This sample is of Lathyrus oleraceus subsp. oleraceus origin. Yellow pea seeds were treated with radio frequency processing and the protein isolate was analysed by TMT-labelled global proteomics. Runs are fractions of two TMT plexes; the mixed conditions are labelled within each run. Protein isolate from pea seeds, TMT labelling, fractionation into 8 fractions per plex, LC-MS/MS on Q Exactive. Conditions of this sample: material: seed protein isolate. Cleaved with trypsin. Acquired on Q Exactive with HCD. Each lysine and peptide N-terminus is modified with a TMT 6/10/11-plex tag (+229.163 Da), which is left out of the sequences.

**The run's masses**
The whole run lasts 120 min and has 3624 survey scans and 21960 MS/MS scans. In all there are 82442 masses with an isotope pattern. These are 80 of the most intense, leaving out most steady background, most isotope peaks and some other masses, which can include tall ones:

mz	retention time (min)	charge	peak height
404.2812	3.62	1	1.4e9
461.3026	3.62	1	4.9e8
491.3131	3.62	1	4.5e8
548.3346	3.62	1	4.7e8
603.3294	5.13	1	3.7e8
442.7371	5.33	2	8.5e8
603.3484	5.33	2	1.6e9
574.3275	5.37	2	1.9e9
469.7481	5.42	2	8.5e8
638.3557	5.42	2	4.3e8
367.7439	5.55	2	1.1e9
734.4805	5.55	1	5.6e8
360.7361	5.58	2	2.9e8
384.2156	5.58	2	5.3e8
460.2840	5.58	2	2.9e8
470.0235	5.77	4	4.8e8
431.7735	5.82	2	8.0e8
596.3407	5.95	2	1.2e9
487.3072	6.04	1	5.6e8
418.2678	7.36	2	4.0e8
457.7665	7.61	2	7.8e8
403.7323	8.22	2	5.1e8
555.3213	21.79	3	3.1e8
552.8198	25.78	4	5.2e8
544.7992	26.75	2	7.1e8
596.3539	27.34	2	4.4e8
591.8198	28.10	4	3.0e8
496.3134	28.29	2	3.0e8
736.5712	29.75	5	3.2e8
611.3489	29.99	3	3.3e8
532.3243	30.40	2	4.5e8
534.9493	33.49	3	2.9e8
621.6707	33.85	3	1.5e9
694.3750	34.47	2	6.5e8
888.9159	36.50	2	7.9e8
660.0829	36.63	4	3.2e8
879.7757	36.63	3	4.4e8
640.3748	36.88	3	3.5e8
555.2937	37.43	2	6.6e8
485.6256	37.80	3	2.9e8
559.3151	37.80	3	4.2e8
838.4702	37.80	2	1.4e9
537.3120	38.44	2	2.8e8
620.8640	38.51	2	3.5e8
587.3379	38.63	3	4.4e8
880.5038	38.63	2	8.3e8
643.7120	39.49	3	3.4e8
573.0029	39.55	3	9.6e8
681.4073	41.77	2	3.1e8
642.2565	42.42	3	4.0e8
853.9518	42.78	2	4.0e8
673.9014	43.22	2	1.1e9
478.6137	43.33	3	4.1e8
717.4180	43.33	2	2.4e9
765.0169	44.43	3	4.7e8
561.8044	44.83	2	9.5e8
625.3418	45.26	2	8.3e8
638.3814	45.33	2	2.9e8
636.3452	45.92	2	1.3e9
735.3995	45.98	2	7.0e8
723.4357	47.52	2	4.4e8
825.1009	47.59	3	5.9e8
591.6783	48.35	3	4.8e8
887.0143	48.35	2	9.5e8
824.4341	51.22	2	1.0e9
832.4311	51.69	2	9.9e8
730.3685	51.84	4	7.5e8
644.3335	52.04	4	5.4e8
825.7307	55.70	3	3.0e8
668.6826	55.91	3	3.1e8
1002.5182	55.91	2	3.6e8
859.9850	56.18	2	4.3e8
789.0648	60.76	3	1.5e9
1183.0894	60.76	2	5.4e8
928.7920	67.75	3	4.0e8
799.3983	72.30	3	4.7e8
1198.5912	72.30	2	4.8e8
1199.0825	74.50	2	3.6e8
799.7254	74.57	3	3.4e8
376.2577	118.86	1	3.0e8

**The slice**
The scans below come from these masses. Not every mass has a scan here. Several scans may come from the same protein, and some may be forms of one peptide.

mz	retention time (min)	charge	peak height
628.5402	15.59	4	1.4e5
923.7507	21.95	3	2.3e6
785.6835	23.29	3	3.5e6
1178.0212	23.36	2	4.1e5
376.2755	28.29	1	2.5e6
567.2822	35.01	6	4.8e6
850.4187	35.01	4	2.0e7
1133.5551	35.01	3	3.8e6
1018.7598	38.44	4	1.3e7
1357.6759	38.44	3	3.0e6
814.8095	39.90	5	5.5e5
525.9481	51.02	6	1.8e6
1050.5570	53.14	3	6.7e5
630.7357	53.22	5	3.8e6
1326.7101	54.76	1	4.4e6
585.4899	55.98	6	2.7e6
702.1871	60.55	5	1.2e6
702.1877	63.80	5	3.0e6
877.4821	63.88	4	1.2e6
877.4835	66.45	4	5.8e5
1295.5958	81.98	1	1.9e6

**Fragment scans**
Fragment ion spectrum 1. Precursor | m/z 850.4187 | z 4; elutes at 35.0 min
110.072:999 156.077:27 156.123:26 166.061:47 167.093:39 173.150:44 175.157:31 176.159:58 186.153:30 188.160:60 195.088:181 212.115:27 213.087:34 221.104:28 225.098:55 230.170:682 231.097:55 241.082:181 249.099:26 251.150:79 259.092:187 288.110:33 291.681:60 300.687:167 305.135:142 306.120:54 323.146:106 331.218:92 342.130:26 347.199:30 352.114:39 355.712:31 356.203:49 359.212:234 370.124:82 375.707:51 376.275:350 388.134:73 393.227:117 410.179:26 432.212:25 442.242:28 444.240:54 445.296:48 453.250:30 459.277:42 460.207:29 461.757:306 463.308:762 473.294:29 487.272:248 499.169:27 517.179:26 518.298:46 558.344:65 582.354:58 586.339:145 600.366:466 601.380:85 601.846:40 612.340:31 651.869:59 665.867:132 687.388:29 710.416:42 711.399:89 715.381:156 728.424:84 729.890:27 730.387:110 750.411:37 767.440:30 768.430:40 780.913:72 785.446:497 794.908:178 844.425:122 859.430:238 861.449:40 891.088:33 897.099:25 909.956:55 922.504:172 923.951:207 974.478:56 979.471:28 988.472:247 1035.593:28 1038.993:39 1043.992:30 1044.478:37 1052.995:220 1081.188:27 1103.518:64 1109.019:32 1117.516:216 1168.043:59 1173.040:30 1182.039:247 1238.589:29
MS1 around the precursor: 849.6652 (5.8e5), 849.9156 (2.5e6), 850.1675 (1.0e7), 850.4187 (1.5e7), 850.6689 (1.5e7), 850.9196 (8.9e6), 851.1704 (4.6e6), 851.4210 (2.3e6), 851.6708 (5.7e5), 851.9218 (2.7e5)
Proposed peptides:
- EQVEEKEEEEEEEEEIHGQHSK isolated at M+1, very strong
Protein: Cupin type-1 domain-containing protein (KIW84_061704, A0A9D4W4Y0)
Peaks accounted for: y1 376.28; y2 463.31; y3 600.37; y3++ 300.69; y4 728.42; y5 785.45; y5++ 393.23; y6 922.50; y6++ 461.76; y7 1035.59; y7++ 518.30; b1 359.21; b2 487.27; b3 586.34; b4 715.38; b5 844.43; b7++ 665.87; b8++ 730.39; b9++ 794.91; b10++ 859.43; b11++ 923.95; b12++ 988.47; b13++ 1053.00; b14++ 1117.52; b15++ 1182.04; b16++ 1238.59; y2-H2O 445.30; y3-H2O 582.35; y3-H2O++ 291.68; y4-H2O 710.42; y4-NH3 711.40; y4-H2O++ 355.71; y4-NH3++ 356.20; y5-H2O 767.44; b12-H2O++ 979.47; b13-H2O++ 1043.99; b13-NH3++ 1044.48; b15-H2O++ 1173.04; a1 331.22; a2 459.28; a3 558.34; a4 687.39; int HG-CO 167.09; int HG 195.09; int HS 225.10; int EE-CO 231.10; int EE-H2O 241.08; int IH 251.15; int EE 259.09; int HGQ 323.15; int EEE-H2O 370.12; int EEE 388.13; int GQHS 410.18; int HGQH 460.21; int EEEE 517.18; imm. H 110.07; cleaved tag 230.17

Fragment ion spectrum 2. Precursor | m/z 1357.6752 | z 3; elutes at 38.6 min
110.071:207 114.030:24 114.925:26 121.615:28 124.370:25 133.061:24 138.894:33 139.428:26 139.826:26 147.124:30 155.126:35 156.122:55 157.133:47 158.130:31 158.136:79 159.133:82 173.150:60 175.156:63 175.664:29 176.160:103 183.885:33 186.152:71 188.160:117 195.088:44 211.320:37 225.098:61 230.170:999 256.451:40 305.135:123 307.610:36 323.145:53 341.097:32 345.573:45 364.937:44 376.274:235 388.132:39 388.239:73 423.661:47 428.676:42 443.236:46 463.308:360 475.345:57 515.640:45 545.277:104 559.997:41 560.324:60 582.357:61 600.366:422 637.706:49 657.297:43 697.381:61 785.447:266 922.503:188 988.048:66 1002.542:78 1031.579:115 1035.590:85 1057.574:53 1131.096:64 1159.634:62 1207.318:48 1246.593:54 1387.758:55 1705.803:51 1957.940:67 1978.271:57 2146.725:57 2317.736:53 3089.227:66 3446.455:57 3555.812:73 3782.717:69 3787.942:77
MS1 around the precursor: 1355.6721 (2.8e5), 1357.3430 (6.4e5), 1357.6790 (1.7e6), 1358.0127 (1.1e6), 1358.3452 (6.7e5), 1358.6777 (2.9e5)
Proposed peptides:
- GEEKEQVEEKEEEEEEEEEIHGQHSK isolated at M+1, strong
Protein: Cupin type-1 domain-containing protein (KIW84_061704, A0A9D4W4Y0)
Peaks accounted for: y1 376.27; y2 463.31; y3 600.37; y5 785.45; y6 922.50; y7 1035.59; b3 545.28; b5 1031.58; b6 1159.63; b8 1387.76; b13++ 1131.10; y3-H2O 582.36; b12-H2O++ 1057.57; a2 388.24; int HGQ 323.15; int EEE 388.13; imm. H 110.07; cleaved tag 230.17

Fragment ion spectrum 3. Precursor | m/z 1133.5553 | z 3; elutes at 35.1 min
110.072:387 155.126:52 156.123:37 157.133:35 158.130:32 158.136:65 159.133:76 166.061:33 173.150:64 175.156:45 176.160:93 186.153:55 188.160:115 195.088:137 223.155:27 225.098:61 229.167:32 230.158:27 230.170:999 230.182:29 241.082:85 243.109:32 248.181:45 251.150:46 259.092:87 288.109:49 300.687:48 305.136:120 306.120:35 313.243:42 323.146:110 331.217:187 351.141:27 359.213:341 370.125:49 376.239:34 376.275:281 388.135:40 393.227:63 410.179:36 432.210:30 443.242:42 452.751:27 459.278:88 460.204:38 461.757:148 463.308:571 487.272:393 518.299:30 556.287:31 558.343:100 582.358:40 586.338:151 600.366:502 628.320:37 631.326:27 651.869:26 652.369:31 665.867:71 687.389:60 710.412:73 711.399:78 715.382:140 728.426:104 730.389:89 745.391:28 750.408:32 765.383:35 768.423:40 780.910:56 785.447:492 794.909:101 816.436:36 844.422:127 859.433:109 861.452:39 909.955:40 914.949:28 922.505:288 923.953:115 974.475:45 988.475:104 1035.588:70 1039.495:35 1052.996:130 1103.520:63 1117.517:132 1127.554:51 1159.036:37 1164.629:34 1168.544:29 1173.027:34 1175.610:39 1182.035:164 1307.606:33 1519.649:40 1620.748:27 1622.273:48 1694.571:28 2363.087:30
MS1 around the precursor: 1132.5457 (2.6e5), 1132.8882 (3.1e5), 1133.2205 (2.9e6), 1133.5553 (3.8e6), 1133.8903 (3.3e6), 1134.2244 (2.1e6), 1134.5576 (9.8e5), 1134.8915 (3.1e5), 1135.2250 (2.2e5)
Proposed peptides:
- EQVEEKEEEEEEEEEIHGQHSK isolated at M+1, very strong
Protein: Cupin type-1 domain-containing protein (KIW84_061704, A0A9D4W4Y0)
Peaks accounted for: y1 376.28; y2 463.31; y3 600.37; y3++ 300.69; y4 728.43; y5 785.45; y5++ 393.23; y6 922.51; y6++ 461.76; y7 1035.59; y7++ 518.30; y8 1164.63; b1 359.21; b2 487.27; b3 586.34; b4 715.38; b5 844.42; b7++ 665.87; b8++ 730.39; b9++ 794.91; b10++ 859.43; b11++ 923.95; b12++ 988.48; b13++ 1053.00; b14++ 1117.52; b15 2363.09; b15++ 1182.04; y2-H2O++ 223.16; y3-H2O 582.36; y4-H2O 710.41; y4-NH3 711.40; y5-NH3 768.42; y6-H2O++ 452.75; b11-H2O++ 914.95; b15-H2O++ 1173.03; a1 331.22; a2 459.28; a3 558.34; a4 687.39; prec-NH3+++ 1127.55; int HG 195.09; int HS 225.10; int EE-H2O 241.08; int IH 251.15; int EE 259.09; int HGQ 323.15; int EEE-H2O 370.13; int EEE 388.14; int GQHS 410.18; int HGQH 460.20; int EEKE 745.39; imm. H 110.07; cleaved tag 230.17

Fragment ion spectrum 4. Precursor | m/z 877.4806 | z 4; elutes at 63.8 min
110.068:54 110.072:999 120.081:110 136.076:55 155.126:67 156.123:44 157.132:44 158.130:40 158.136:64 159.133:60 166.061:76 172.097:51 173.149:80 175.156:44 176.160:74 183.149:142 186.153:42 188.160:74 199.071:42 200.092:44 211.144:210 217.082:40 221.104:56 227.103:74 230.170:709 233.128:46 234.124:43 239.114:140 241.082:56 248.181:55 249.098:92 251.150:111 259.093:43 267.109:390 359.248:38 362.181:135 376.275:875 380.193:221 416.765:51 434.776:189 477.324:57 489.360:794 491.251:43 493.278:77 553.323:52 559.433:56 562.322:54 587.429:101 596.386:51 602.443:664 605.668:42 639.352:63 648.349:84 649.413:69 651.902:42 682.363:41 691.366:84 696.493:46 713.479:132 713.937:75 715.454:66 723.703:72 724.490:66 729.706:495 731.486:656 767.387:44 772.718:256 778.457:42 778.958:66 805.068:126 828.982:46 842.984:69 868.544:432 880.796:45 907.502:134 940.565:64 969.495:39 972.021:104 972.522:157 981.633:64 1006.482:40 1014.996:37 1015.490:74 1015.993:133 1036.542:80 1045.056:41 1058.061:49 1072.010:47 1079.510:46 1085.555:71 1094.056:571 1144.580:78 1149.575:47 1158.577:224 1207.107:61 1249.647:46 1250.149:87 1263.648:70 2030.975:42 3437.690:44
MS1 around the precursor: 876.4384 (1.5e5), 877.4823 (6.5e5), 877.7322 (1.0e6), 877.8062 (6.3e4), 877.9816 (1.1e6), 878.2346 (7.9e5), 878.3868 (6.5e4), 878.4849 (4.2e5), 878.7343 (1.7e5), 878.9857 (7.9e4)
Proposed peptides:
- KHSEKEEEEEEDEPLIHEIIK, very strong
Protein: Cupin type-1 domain-containing protein (KIW84_061704, A0A9D4W4Y0)
Peaks accounted for: y1 376.28; y2 489.36; y3 602.44; y4 731.49; y5 868.54; y5++ 434.78; y6 981.63; y8++ 596.39; b1 587.43; b2 724.49; b4 940.57; b5++ 649.41; b6++ 713.94; b7++ 778.46; b8++ 842.98; b8+++ 562.32; b9++ 907.50; b10++ 972.02; b10+++ 648.35; b11++ 1036.54; b11+++ 691.37; b12++ 1094.06; b12+++ 729.71; b13++ 1158.58; b13+++ 772.72; b14++ 1207.11; b14+++ 805.07; b15++ 1263.65; y1-NH3 359.25; y4-H2O 713.48; y9-H2O++ 651.90; b12-NH3++ 1085.56; b13-H2O++ 1149.58; a1 559.43; a2 696.49; int PL-CO 183.15; int SE-H2O 199.07; int PL 211.14; int SE 217.08; int EP 227.10; int HE-CO 239.11; int EE-H2O 241.08; int HE-H2O 249.10; int IH 251.15; int EE 259.09; int HE 267.11; int IHE-H2O 362.18; int IHE 380.19; int LIHE 493.28; imm. H 110.07; cleaved tag 230.17; b7++ 13C 778.96; b10++ 13C 972.52

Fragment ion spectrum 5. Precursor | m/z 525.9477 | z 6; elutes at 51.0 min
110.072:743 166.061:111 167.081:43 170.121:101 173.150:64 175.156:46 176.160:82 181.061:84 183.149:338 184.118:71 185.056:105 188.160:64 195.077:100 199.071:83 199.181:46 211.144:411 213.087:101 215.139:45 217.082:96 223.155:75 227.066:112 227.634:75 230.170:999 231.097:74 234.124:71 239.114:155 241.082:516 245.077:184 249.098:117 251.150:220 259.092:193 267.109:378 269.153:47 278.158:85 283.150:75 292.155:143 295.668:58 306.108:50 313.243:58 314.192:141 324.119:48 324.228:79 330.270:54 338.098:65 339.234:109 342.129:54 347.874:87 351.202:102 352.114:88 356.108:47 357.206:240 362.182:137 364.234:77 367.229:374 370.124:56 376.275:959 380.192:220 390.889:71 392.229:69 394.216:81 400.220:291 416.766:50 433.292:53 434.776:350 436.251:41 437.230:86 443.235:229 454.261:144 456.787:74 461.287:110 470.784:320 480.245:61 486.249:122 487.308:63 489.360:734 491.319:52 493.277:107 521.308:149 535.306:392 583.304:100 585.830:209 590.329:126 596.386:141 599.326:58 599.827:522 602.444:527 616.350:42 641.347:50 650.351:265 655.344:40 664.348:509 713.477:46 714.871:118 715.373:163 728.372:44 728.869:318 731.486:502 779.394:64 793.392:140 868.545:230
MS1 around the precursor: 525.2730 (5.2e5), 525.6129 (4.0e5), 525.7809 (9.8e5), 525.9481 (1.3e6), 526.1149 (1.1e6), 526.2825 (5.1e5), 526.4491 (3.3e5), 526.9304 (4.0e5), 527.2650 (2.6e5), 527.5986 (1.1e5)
Proposed peptides:
- HSEKEEEEEEDEPLIHEIIK isolated at M+1, very strong
Protein: Cupin type-1 domain-containing protein (KIW84_061704, A0A9D4W4Y0)
Peaks accounted for: y1 376.28; y2 489.36; y3 602.44; y4 731.49; y5 868.55; y5++ 434.78; y6++ 491.32; y8++ 596.39; b1 367.23; b1++ 184.12; b2 454.26; b2++ 227.63; b3 583.30; b3++ 292.16; b4++ 470.78; b4+++ 314.19; b5++ 535.31; b5+++ 357.21; b6++ 599.83; b6+++ 400.22; b7++ 664.35; b7+++ 443.24; b8++ 728.87; b8+++ 486.25; b9++ 793.39; y4-H2O 713.48; b2-H2O 436.25; b3-H2O++ 283.15; b7-H2O++ 655.34; a1 339.23; int PL-CO 183.15; int SE-H2O 199.07; int PL 211.14; int SE 217.08; int IH-CO 223.16; int ED-H2O 227.07; int EE-CO 231.10; int HE-CO 239.11; int EE-H2O 241.08; int ED 245.08; int HE-H2O 249.10; int IH 251.15; int EE 259.09; int HE 267.11; int DEP-H2O 324.12; int PLI 324.23; int DEP 342.13; int IHE-H2O 362.18; int LIH 364.23; int IHE 380.19; int PLIH 461.29; int EK 487.31; int LIHE 493.28; int PLIHE 590.33; int EKE 616.35; imm. H 110.07; cleaved tag 230.17

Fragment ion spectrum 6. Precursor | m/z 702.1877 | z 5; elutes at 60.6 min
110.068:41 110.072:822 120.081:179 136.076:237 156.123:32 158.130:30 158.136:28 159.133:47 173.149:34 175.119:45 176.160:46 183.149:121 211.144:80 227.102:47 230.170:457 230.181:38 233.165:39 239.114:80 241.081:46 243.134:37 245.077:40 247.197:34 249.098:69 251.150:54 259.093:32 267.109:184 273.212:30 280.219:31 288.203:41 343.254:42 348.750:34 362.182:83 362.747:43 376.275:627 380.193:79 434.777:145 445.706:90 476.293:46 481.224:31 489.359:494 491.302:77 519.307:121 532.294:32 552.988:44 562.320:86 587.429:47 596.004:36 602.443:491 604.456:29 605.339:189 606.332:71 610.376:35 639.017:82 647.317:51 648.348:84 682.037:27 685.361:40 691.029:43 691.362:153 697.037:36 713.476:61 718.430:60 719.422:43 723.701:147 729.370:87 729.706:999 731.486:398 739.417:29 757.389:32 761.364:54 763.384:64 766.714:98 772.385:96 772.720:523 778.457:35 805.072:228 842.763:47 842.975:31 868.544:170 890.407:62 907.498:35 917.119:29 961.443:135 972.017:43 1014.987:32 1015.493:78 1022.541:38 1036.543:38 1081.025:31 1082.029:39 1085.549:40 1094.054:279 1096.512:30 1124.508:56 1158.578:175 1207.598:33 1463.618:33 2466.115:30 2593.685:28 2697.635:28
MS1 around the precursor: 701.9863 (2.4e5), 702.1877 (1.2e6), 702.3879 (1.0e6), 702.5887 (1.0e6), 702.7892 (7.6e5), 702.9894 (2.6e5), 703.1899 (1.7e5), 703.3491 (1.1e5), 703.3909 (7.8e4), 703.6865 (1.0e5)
The same neutral mass as scan 4, in a different charge state, but 3 min earlier. Recurring here: scan 4's b13+++, b14+++, y1, y2, y3, y4, y5 and y5++.
Proposed peptides:
- KHSEKEEEEEEDEPLIHEIIK, very strong
Protein: Cupin type-1 domain-containing protein (KIW84_061704, A0A9D4W4Y0)
Peaks accounted for: y1 376.28; y2 489.36; y3 602.44; y4 731.49; y5 868.54; y5++ 434.78; b1 587.43; b2++ 362.75; b6+++ 476.29; b7++ 778.46; b7+++ 519.31; b8++ 842.98; b8+++ 562.32; b9++ 907.50; b9+++ 605.34; b10++ 972.02; b10+++ 648.35; b11++ 1036.54; b11+++ 691.36; b12++ 1094.05; b12+++ 729.71; b13++ 1158.58; b13+++ 772.72; b14+++ 805.07; b15+++ 842.76; y4-H2O 713.48; b12-NH3++ 1085.55; int PL-CO 183.15; int PL 211.14; int EP 227.10; int HE-CO 239.11; int EE-H2O 241.08; int EI 243.13; int ED 245.08; int HE-H2O 249.10; int IH 251.15; int EE 259.09; int HE 267.11; int IHE-H2O 362.18; int IHE 380.19; imm. H 110.07; cleaved tag 230.17

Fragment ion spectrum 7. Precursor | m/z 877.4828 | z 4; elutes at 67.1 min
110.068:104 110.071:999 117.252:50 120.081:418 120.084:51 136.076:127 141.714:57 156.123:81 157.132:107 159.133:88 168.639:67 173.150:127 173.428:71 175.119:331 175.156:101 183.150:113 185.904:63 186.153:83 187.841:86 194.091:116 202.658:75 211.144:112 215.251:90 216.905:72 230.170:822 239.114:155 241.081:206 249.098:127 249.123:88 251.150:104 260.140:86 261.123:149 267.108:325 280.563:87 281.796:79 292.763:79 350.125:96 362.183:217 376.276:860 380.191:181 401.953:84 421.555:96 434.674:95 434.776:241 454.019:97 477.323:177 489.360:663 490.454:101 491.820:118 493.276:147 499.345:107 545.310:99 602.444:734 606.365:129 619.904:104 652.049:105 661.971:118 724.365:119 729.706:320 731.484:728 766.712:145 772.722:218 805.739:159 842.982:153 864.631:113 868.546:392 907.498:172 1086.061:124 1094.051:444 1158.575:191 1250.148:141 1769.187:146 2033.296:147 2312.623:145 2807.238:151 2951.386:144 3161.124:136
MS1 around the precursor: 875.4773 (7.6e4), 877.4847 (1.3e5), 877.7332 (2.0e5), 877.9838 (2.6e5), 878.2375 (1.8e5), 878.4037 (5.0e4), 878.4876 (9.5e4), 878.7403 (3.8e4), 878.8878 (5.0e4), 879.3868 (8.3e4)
The same neutral mass as scan 6, in a different charge state, but 6 min later. The peaks in common include scan 6's b13++, b13+++, y1, y2, y3, y4, y5 and y5++.
Proposed peptides:
- KHSEKEEEEEEDEPLIHEIIK, strong
Protein: Cupin type-1 domain-containing protein (KIW84_061704, A0A9D4W4Y0)
Peaks accounted for: y1 376.28; y2 489.36; y3 602.44; y4 731.48; y5 868.55; y5++ 434.78; b8++ 842.98; b9++ 907.50; b12++ 1094.05; b12+++ 729.71; b13++ 1158.58; b13+++ 772.72; int PL-CO 183.15; int PL 211.14; int HE-CO 239.11; int HE-H2O 249.10; int IH 251.15; int HE 267.11; int IHE-H2O 362.18; int IHE 380.19; int LIHE 493.28; imm. H 110.07; cleaved tag 230.17

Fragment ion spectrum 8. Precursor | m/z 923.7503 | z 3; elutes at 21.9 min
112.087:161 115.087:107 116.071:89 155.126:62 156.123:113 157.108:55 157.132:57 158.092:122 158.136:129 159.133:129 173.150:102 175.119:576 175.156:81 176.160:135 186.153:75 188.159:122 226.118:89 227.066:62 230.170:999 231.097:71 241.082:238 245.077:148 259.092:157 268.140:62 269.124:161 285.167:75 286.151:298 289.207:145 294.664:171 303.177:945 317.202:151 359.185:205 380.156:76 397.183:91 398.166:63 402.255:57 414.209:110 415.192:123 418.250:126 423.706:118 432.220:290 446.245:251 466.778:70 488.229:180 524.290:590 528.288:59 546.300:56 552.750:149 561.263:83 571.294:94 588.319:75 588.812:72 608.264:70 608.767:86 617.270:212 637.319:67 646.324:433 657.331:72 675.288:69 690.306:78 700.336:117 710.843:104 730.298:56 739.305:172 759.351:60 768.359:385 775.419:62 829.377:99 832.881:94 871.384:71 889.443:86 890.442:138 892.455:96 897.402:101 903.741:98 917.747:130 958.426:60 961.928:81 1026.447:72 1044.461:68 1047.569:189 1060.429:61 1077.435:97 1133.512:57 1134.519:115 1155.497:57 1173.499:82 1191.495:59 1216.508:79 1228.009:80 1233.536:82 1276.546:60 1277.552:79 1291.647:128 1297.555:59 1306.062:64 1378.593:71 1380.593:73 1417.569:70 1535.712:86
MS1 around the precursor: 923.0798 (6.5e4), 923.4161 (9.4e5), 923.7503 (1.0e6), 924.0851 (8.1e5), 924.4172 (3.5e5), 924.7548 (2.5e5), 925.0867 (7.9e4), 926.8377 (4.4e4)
Proposed peptides:
- SEKEDEDEDEEEEEREQR isolated at M+1, very strong
Protein: Cupin type-1 domain-containing protein (KIW84_061704, A0A9D4W4Y0)
Peaks accounted for: y1 175.12; y2 303.18; y3 432.22; y4 588.32; y4++ 294.66; y5++ 359.19; y6++ 423.71; y7++ 488.23; y8++ 552.75; y9 1233.54; y9++ 617.27; y11++ 739.31; b1 317.20; b2 446.25; b3++ 402.26; b4++ 466.78; b5 1047.57; b5++ 524.29; b6++ 588.81; b7 1291.65; b7++ 646.32; b8++ 710.84; b9 1535.71; b9++ 768.36; b10++ 832.88; b11++ 897.40; b12++ 961.93; b13++ 1026.45; b17++ 1297.56; y1-H2O 157.11; y1-NH3 158.09; y2-H2O 285.17; y2-NH3 286.15; y3-H2O 414.21; y3-NH3 415.19; y4-NH3 571.29; y5-NH3 700.34; y6-NH3 829.38; y7-NH3 958.43; y9-NH3 1216.51; y9-H2O++ 608.26; y11-H2O++ 730.30; b7-H2O++ 637.32; b9-H2O++ 759.35; a1 289.21; a2 418.25; prec-NH3+++ 917.75; int ED-H2O 227.07; int EE-CO 231.10; int EE-H2O 241.08; int ED 245.08; int EE 259.09; imm. R-NH3 112.09; cleaved tag 230.17; y9-H2O++ 13C 608.77

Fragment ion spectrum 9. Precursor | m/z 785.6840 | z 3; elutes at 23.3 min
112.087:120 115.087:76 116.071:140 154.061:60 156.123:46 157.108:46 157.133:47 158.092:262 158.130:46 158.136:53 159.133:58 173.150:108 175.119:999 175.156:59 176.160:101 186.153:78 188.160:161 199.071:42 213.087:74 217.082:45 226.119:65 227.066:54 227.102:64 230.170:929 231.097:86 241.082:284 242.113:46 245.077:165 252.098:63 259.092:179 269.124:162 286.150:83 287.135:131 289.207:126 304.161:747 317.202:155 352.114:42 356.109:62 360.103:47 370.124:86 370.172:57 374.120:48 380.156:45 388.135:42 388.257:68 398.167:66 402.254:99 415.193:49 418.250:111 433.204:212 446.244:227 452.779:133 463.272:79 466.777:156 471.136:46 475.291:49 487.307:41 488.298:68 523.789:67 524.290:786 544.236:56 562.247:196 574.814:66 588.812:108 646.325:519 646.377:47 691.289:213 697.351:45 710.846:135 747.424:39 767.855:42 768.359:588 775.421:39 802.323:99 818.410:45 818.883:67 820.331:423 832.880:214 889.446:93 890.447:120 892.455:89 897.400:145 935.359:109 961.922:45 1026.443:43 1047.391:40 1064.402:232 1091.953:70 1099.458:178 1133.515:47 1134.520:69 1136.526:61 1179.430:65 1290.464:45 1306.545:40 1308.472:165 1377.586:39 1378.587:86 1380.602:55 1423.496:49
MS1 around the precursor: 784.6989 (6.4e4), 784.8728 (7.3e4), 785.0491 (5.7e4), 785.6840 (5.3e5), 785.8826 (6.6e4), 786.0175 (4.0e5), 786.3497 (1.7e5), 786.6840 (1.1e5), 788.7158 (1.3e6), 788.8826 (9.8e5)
Proposed peptides:
- SEKEDEDEDEEEEER, very strong
Protein: Cupin type-1 domain-containing protein (KIW84_061704, A0A9D4W4Y0)
Peaks accounted for: y1 175.12; y2 304.16; y3 433.20; y4 562.25; y5 691.29; y6 820.33; y7 935.36; y8 1064.40; y9 1179.43; y10 1308.47; y11 1423.50; b1 317.20; b2 446.24; b3++ 402.25; b4++ 466.78; b5++ 524.29; b6++ 588.81; b7++ 646.33; b8++ 710.85; b9++ 768.36; b10++ 832.88; b11++ 897.40; b12++ 961.92; b13++ 1026.44; y1-H2O 157.11; y1-NH3 158.09; y2-H2O 286.15; y2-NH3 287.14; y3-H2O 415.19; y4-H2O 544.24; y6-H2O 802.32; y10-H2O 1290.46; a1 289.21; a2 418.25; int ED-CO 217.08; int ED-H2O 227.07; int EE-CO 231.10; int EE-H2O 241.08; int ED 245.08; int EE 259.09; int EDE-H2O 356.11; int DED 360.10; int EEE-H2O 370.12; int EDE 374.12; int EEE 388.14; int EK 487.31; imm. R-NH3 112.09; cleaved tag 230.17

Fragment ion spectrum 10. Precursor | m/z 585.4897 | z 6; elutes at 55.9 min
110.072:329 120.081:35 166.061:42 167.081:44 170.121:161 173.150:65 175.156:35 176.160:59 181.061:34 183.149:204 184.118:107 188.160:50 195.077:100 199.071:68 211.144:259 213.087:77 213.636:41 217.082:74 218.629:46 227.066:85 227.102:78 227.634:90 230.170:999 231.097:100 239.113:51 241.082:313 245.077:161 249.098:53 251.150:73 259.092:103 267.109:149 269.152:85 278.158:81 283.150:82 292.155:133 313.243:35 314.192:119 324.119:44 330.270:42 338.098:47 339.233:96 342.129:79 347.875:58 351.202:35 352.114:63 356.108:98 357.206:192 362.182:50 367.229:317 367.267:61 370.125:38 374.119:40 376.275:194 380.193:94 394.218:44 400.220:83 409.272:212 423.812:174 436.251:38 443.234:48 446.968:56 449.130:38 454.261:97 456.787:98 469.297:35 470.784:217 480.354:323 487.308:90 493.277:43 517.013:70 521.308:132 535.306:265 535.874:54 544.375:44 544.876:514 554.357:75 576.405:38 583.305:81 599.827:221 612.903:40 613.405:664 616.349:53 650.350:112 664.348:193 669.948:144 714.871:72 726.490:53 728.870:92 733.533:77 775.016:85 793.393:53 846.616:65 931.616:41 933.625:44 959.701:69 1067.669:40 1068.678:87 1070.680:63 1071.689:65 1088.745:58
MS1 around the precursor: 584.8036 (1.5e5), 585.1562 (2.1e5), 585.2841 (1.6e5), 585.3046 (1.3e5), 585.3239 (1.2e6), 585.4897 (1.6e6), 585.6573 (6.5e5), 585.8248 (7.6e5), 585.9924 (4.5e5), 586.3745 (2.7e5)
Proposed peptides:
- HSEKEEEEEEDEPLIHEIIKK isolated at M+1, very strong
Protein: Cupin type-1 domain-containing protein (KIW84_061704, A0A9D4W4Y0)
Peaks accounted for: y1 376.28; y2 733.53; y2++ 367.27; y3 846.62; y3++ 423.81; y4 959.70; y4++ 480.35; y5 1088.75; y5++ 544.88; y6++ 613.41; y6+++ 409.27; y7++ 669.95; y7+++ 446.97; y8++ 726.49; y9++ 775.02; y9+++ 517.01; b1 367.23; b1++ 184.12; b2 454.26; b2++ 227.63; b3 583.31; b3++ 292.16; b4++ 470.78; b4+++ 314.19; b5++ 535.31; b5+++ 357.21; b6++ 599.83; b6+++ 400.22; b7++ 664.35; b7+++ 443.23; b8++ 728.87; b9++ 793.39; y5-H2O++ 535.87; b2-H2O 436.25; b2-H2O++ 218.63; b3-H2O++ 283.15; a1 339.23; int PL-CO 183.15; int SE-H2O 199.07; int PL 211.14; int SE 217.08; int ED-H2O 227.07; int EP 227.10; int EE-CO 231.10; int HE-CO 239.11; int EE-H2O 241.08; int ED 245.08; int HE-H2O 249.10; int IH 251.15; int EE 259.09; int HE 267.11; int DEP-H2O 324.12; int DEP 342.13; int EED-H2O 356.11; int IHE-H2O 362.18; int EED 374.12; int IHE 380.19; int EK-H2O 469.30; int EK 487.31; int LIHE 493.28; int EKE 616.35; imm. H 110.07; cleaved tag 230.17

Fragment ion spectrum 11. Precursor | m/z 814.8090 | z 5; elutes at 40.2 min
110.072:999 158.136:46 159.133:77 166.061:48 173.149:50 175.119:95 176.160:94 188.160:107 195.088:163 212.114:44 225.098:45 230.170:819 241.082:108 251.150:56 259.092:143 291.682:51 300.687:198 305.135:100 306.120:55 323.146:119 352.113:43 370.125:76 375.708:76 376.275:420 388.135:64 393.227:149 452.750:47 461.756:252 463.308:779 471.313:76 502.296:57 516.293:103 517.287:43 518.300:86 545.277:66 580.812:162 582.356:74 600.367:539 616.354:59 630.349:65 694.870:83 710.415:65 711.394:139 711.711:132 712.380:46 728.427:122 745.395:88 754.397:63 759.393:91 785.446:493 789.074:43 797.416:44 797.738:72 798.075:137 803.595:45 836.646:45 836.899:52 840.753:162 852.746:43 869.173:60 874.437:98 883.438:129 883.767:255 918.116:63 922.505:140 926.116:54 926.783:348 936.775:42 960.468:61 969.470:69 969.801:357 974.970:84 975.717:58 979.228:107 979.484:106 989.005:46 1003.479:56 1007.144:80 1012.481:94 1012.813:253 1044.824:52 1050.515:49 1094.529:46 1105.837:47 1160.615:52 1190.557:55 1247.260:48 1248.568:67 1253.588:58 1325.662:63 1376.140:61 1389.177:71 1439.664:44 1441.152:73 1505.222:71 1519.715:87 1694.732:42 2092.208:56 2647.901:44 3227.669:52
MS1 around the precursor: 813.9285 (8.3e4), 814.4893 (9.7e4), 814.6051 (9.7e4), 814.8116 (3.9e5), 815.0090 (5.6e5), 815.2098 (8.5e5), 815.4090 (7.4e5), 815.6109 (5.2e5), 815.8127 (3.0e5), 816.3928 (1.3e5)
Proposed peptides:
- GEEKEQVEEKEEEEEEEEEIHGQHSK, very strong
Protein: Cupin type-1 domain-containing protein (KIW84_061704, A0A9D4W4Y0)
Peaks accounted for: y1 376.28; y2 463.31; y3 600.37; y3++ 300.69; y4 728.43; y5 785.45; y5++ 393.23; y6 922.51; y6++ 461.76; y7++ 518.30; b3 545.28; b5++ 516.29; b13+++ 754.40; b14+++ 797.42; b16+++ 883.44; b17++ 1389.18; b18+++ 969.47; b19+++ 1012.48; y3-H2O 582.36; y3-H2O++ 291.68; y4-H2O 710.42; y6-H2O++ 452.75; a3 517.29; int HG 195.09; int HS 225.10; int EE-H2O 241.08; int IH 251.15; int EE 259.09; int HGQ 323.15; int EEE-H2O 370.13; int EEE 388.14; int EEK 616.35; int EEKE 745.40; imm. H 110.07; cleaved tag 230.17; b16+++ 13C 883.77; b19+++ 13C 1012.81

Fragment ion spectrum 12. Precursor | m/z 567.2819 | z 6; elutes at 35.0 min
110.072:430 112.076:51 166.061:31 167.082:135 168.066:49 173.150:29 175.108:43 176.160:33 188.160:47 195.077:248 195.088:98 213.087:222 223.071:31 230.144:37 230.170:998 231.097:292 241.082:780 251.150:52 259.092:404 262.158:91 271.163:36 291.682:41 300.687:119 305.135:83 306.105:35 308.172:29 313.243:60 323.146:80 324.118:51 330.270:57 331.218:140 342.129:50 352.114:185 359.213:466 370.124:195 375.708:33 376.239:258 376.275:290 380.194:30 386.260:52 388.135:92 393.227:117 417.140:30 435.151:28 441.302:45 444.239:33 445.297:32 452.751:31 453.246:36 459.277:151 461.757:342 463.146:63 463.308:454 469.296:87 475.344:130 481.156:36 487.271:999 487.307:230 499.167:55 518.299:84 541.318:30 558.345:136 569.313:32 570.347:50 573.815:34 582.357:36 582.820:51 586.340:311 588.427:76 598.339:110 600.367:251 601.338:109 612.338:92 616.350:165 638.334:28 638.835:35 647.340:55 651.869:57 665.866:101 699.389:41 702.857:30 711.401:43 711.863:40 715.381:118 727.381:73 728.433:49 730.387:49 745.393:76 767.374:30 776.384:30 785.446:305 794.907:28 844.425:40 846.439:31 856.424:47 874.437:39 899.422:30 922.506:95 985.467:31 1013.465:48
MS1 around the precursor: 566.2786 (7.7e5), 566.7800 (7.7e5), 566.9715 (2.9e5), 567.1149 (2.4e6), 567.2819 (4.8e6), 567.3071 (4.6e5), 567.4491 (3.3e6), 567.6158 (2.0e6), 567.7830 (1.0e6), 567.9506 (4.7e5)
Proposed peptides:
- EQVEEKEEEEEEEEEIHGQHSK isolated at M+1, very strong
Protein: Cupin type-1 domain-containing protein (KIW84_061704, A0A9D4W4Y0)
Peaks accounted for: y1 376.28; y2 463.31; y3 600.37; y3++ 300.69; y5 785.45; y5++ 393.23; y6 922.51; y6++ 461.76; y6+++ 308.17; y7++ 518.30; y8++ 582.82; y9++ 647.34; y10++ 711.86; y11++ 776.38; b1 359.21; b2 487.27; b3 586.34; b4 715.38; b5 844.43; b7++ 665.87; b8++ 730.39; b9++ 794.91; y2-H2O 445.30; y3-H2O 582.36; y3-H2O++ 291.68; y4-NH3 711.40; y6-H2O++ 452.75; y6-NH3++ 453.25; y8-H2O++ 573.82; y9-H2O++ 638.33; y10-H2O++ 702.86; y11-H2O++ 767.37; b3-NH3 569.31; a1 331.22; a2 459.28; a3 558.35; int HG 195.09; int EE-CO 231.10; int EE-H2O 241.08; int IH 251.15; int EE 259.09; int HGQ 323.15; int EEE-H2O 370.12; int EIH 380.19; int EEE 388.14; int EK-H2O 469.30; int EK 487.31; int EEK-H2O 598.34; int EEK 616.35; int EEKE 745.39; imm. H 110.07; cleaved tag 230.17; y9-H2O++ 13C 638.84

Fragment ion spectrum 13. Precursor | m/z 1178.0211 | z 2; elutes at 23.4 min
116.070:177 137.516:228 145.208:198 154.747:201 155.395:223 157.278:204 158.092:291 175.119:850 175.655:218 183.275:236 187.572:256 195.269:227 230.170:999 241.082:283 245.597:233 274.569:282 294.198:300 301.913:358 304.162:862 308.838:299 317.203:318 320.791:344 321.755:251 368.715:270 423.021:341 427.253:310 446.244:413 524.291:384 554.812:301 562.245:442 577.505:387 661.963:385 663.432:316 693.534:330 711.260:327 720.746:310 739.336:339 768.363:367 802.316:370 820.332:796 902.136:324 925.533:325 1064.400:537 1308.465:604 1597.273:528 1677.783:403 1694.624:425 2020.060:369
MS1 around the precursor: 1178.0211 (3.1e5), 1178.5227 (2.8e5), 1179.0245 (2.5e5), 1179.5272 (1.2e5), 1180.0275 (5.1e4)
The same neutral mass as scan 9, at another charge and at about the same time. Recurring here: scan 9's b2, b9++, y1, y2, y4, y6, y8 and y10.
Proposed peptides:
- SEKEDEDEDEEEEER, very strong
Protein: Cupin type-1 domain-containing protein (KIW84_061704, A0A9D4W4Y0)
Peaks accounted for: y1 175.12; y2 304.16; y4 562.25; y6 820.33; y8 1064.40; y10 1308.47; b1 317.20; b2 446.24; b9++ 768.36; y1-NH3 158.09; y6-H2O 802.32; cleaved tag 230.17

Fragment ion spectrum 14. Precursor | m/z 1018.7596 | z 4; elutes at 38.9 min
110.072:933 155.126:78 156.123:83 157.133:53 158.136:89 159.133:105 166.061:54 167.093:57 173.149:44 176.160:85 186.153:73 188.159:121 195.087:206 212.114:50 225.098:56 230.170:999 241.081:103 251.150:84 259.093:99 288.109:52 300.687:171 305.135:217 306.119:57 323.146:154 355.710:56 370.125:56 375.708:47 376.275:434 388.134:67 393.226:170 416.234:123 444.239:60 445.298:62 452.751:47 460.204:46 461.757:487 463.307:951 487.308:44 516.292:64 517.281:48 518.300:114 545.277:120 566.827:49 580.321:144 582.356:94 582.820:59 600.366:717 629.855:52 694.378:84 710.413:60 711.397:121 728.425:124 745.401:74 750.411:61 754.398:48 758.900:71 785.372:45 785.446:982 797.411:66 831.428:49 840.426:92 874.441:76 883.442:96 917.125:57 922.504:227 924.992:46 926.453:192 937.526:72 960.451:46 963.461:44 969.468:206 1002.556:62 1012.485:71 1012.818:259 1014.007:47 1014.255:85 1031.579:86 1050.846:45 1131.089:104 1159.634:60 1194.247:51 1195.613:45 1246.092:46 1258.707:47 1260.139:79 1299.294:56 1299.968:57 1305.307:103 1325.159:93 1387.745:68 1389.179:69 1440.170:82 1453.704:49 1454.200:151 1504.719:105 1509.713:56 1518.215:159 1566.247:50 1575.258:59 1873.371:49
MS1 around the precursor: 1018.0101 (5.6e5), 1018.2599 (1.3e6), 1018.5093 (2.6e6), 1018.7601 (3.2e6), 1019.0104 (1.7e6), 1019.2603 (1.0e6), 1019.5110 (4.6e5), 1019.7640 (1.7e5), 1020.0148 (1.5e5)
Proposed peptides:
- GEEKEQVEEKEEEEEEEEEIHGQHSK isolated at M+2, very strong
Protein: Cupin type-1 domain-containing protein (KIW84_061704, A0A9D4W4Y0)
Peaks accounted for: y1 376.28; y2 463.31; y3 600.37; y3++ 300.69; y4 728.43; y5 785.45; y5++ 393.23; y6 922.50; y6++ 461.76; y7++ 518.30; y8++ 582.82; b2 416.23; b3 545.28; b5 1031.58; b5++ 516.29; b6 1159.63; b6++ 580.32; b7 1258.71; b7++ 629.86; b8 1387.75; b8++ 694.38; b9++ 758.90; b10++ 937.53; b13++ 1131.09; b13+++ 754.40; b14++ 1195.61; b14+++ 797.41; b15++ 1260.14; b15+++ 840.43; b16+++ 883.44; b17++ 1389.18; b17+++ 926.45; b18++ 1453.70; b18+++ 969.47; b19++ 1518.22; b19+++ 1012.49; y2-H2O 445.30; y3-H2O 582.36; y4-H2O 710.41; y4-NH3 711.40; y4-H2O++ 355.71; y6-H2O++ 452.75; b19-NH3++ 1509.71; b20-NH3++ 1566.25; a3 517.28; prec-NH3++++ 1014.01; int HG-CO 167.09; int HG 195.09; int HS 225.10; int EE-H2O 241.08; int IH 251.15; int EE 259.09; int HGQ 323.15; int EEE-H2O 370.13; int EEE 388.13; int HGQH 460.20; int EK 487.31; imm. H 110.07; cleaved tag 230.17; b19+++ 13C 1012.82; prec-NH3++++ 13C 1014.26; b18++ 13C 1454.20

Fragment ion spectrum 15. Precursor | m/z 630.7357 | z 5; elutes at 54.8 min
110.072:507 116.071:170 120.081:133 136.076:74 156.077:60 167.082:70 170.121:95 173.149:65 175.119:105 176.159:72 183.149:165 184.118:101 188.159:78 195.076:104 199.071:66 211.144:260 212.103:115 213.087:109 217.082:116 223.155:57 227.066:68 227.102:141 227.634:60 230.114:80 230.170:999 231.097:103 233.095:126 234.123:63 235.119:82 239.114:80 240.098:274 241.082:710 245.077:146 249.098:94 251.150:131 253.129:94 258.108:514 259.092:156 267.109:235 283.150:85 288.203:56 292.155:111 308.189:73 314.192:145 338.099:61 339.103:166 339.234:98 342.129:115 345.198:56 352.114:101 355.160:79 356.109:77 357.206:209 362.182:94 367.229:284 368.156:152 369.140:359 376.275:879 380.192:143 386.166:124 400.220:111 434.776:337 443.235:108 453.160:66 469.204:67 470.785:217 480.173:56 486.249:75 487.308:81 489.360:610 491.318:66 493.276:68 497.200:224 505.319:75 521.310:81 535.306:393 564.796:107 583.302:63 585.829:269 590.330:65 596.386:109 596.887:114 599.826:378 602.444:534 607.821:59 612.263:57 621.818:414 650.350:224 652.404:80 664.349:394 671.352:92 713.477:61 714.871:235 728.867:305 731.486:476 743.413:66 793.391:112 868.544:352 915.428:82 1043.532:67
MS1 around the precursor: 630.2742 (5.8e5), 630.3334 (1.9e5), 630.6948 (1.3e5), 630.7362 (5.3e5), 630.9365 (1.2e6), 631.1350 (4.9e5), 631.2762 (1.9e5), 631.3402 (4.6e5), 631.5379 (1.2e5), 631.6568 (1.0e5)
Compared with scan 4, this peptide measures about 357.25 Da lighter. Shared peaks include scan 4's y1, y2, y3, y4, y5, y5++ and y8++. Shifted by that mass, divided by the ion's charge: that scan's b2 to 367.23 (b1 here), b4 to 583.30 (b3 here), b5++ to 470.79 (b4++ here), b6++ to 535.31 (b5++ here), b7++ to 599.83 (b6++ here).
Proposed peptides:
- HSEKEEEEEEDEPLIHEIIK, very strong
Protein: Cupin type-1 domain-containing protein (KIW84_061704, A0A9D4W4Y0)
Peaks accounted for: y1 376.28; y2 489.36; y3 602.44; y4 731.49; y5 868.54; y5++ 434.78; y6++ 491.32; y8++ 596.39; b1 367.23; b1++ 184.12; b2++ 227.63; b3 583.30; b3++ 292.16; b4++ 470.79; b4+++ 314.19; b5++ 535.31; b5+++ 357.21; b6++ 599.83; b6+++ 400.22; b7++ 664.35; b7+++ 443.24; b8++ 728.87; b8+++ 486.25; b9++ 793.39; b11++ 915.43; y4-H2O 713.48; b3-H2O++ 283.15; a1 339.23; int PL-CO 183.15; int SE-H2O 199.07; int PL 211.14; int SE 217.08; int IH-CO 223.16; int ED-H2O 227.07; int EP 227.10; int EE-CO 231.10; int HE-CO 239.11; int EE-H2O 241.08; int ED 245.08; int HE-H2O 249.10; int IH 251.15; int EE 259.09; int HE 267.11; int DEP 342.13; int IHE-H2O 362.18; int IHE 380.19; int EK 487.31; int LIHE 493.28; int PLIHE 590.33; imm. H 110.07; cleaved tag 230.17; y8++ 13C 596.89

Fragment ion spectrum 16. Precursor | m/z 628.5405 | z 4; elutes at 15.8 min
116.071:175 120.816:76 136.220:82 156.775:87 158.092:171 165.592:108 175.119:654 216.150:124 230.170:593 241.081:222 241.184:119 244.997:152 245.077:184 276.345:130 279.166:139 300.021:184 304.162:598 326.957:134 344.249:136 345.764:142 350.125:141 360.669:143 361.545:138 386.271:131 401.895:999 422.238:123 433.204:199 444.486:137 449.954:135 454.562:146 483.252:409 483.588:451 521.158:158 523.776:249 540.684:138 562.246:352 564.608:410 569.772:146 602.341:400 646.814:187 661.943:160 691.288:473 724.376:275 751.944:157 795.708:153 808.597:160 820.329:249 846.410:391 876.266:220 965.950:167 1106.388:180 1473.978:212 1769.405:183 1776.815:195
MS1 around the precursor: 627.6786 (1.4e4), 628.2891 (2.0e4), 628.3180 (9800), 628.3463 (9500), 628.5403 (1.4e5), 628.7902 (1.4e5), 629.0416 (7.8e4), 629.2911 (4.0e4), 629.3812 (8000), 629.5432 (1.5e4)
Against scan 9, this peptide measures about 156.10 Da heavier. The peaks in common include scan 9's y1, y2, y3, y4, y5 and y6. Moved by the same mass, divided by the ion's charge: scan 9's b2 to 602.34 (b3 here), b7++ to 724.38 (b8++ here), b9++ to 846.41 (b10++ here).
Proposed peptides:
- RSEKEDEDEDEEEEER, very strong
Protein: Cupin type-1 domain-containing protein (KIW84_061704, A0A9D4W4Y0)
Peaks accounted for: y1 175.12; y2 304.16; y3 433.20; y4 562.25; y5 691.29; y6 820.33; b1 386.27; b3 602.34; b6+++ 401.90; b8++ 724.38; b8+++ 483.25; b10++ 846.41; b10+++ 564.61; y1-NH3 158.09; int ED 245.08; cleaved tag 230.17; b8+++ 13C 483.59

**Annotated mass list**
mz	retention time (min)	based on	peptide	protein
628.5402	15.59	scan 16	RSEKEDEDEDEEEEER	Cupin type-1 domain-containing protein (A0A9D4W4Y0)
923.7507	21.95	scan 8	SEKEDEDEDEEEEEREQR isolated at M+1	Cupin type-1 domain-containing protein (A0A9D4W4Y0)
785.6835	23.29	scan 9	SEKEDEDEDEEEEER	Cupin type-1 domain-containing protein (A0A9D4W4Y0)
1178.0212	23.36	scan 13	SEKEDEDEDEEEEER	Cupin type-1 domain-containing protein (A0A9D4W4Y0)
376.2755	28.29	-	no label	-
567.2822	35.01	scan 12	EQVEEKEEEEEEEEEIHGQHSK isolated at M+1	Cupin type-1 domain-containing protein (A0A9D4W4Y0)
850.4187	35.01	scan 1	EQVEEKEEEEEEEEEIHGQHSK isolated at M+1	Cupin type-1 domain-containing protein (A0A9D4W4Y0)
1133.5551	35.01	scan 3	EQVEEKEEEEEEEEEIHGQHSK isolated at M+1	Cupin type-1 domain-containing protein (A0A9D4W4Y0)
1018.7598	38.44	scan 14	GEEKEQVEEKEEEEEEEEEIHGQHSK isolated at M+2	Cupin type-1 domain-containing protein (A0A9D4W4Y0)
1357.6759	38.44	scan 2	GEEKEQVEEKEEEEEEEEEIHGQHSK isolated at M+1	Cupin type-1 domain-containing protein (A0A9D4W4Y0)
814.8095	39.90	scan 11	GEEKEQVEEKEEEEEEEEEIHGQHSK	Cupin type-1 domain-containing protein (A0A9D4W4Y0)
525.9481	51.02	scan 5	HSEKEEEEEEDEPLIHEIIK isolated at M+1	Cupin type-1 domain-containing protein (A0A9D4W4Y0)
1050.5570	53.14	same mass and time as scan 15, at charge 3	HSEKEEEEEEDEPLIHEIIK	Cupin type-1 domain-containing protein (A0A9D4W4Y0)
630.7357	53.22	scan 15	HSEKEEEEEEDEPLIHEIIK	Cupin type-1 domain-containing protein (A0A9D4W4Y0)
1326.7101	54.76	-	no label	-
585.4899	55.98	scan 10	HSEKEEEEEEDEPLIHEIIKK isolated at M+1	Cupin type-1 domain-containing protein (A0A9D4W4Y0)
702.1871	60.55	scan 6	KHSEKEEEEEEDEPLIHEIIK	Cupin type-1 domain-containing protein (A0A9D4W4Y0)
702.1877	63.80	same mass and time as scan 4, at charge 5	KHSEKEEEEEEDEPLIHEIIK	Cupin type-1 domain-containing protein (A0A9D4W4Y0)
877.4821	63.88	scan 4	KHSEKEEEEEEDEPLIHEIIK	Cupin type-1 domain-containing protein (A0A9D4W4Y0)
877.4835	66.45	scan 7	KHSEKEEEEEEDEPLIHEIIK	Cupin type-1 domain-containing protein (A0A9D4W4Y0)
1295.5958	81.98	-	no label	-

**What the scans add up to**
- Scans 1, 2, 3, 4, 5, 6, 7, 8, 9, 10, 11, 12, 13, 14, 15 and 16: 8 peptides of Cupin type-1 domain-containing protein (KIW84_061704, A0A9D4W4Y0). These scans cover residues 308-326, 329-350 and 366-391 of its 572 residues.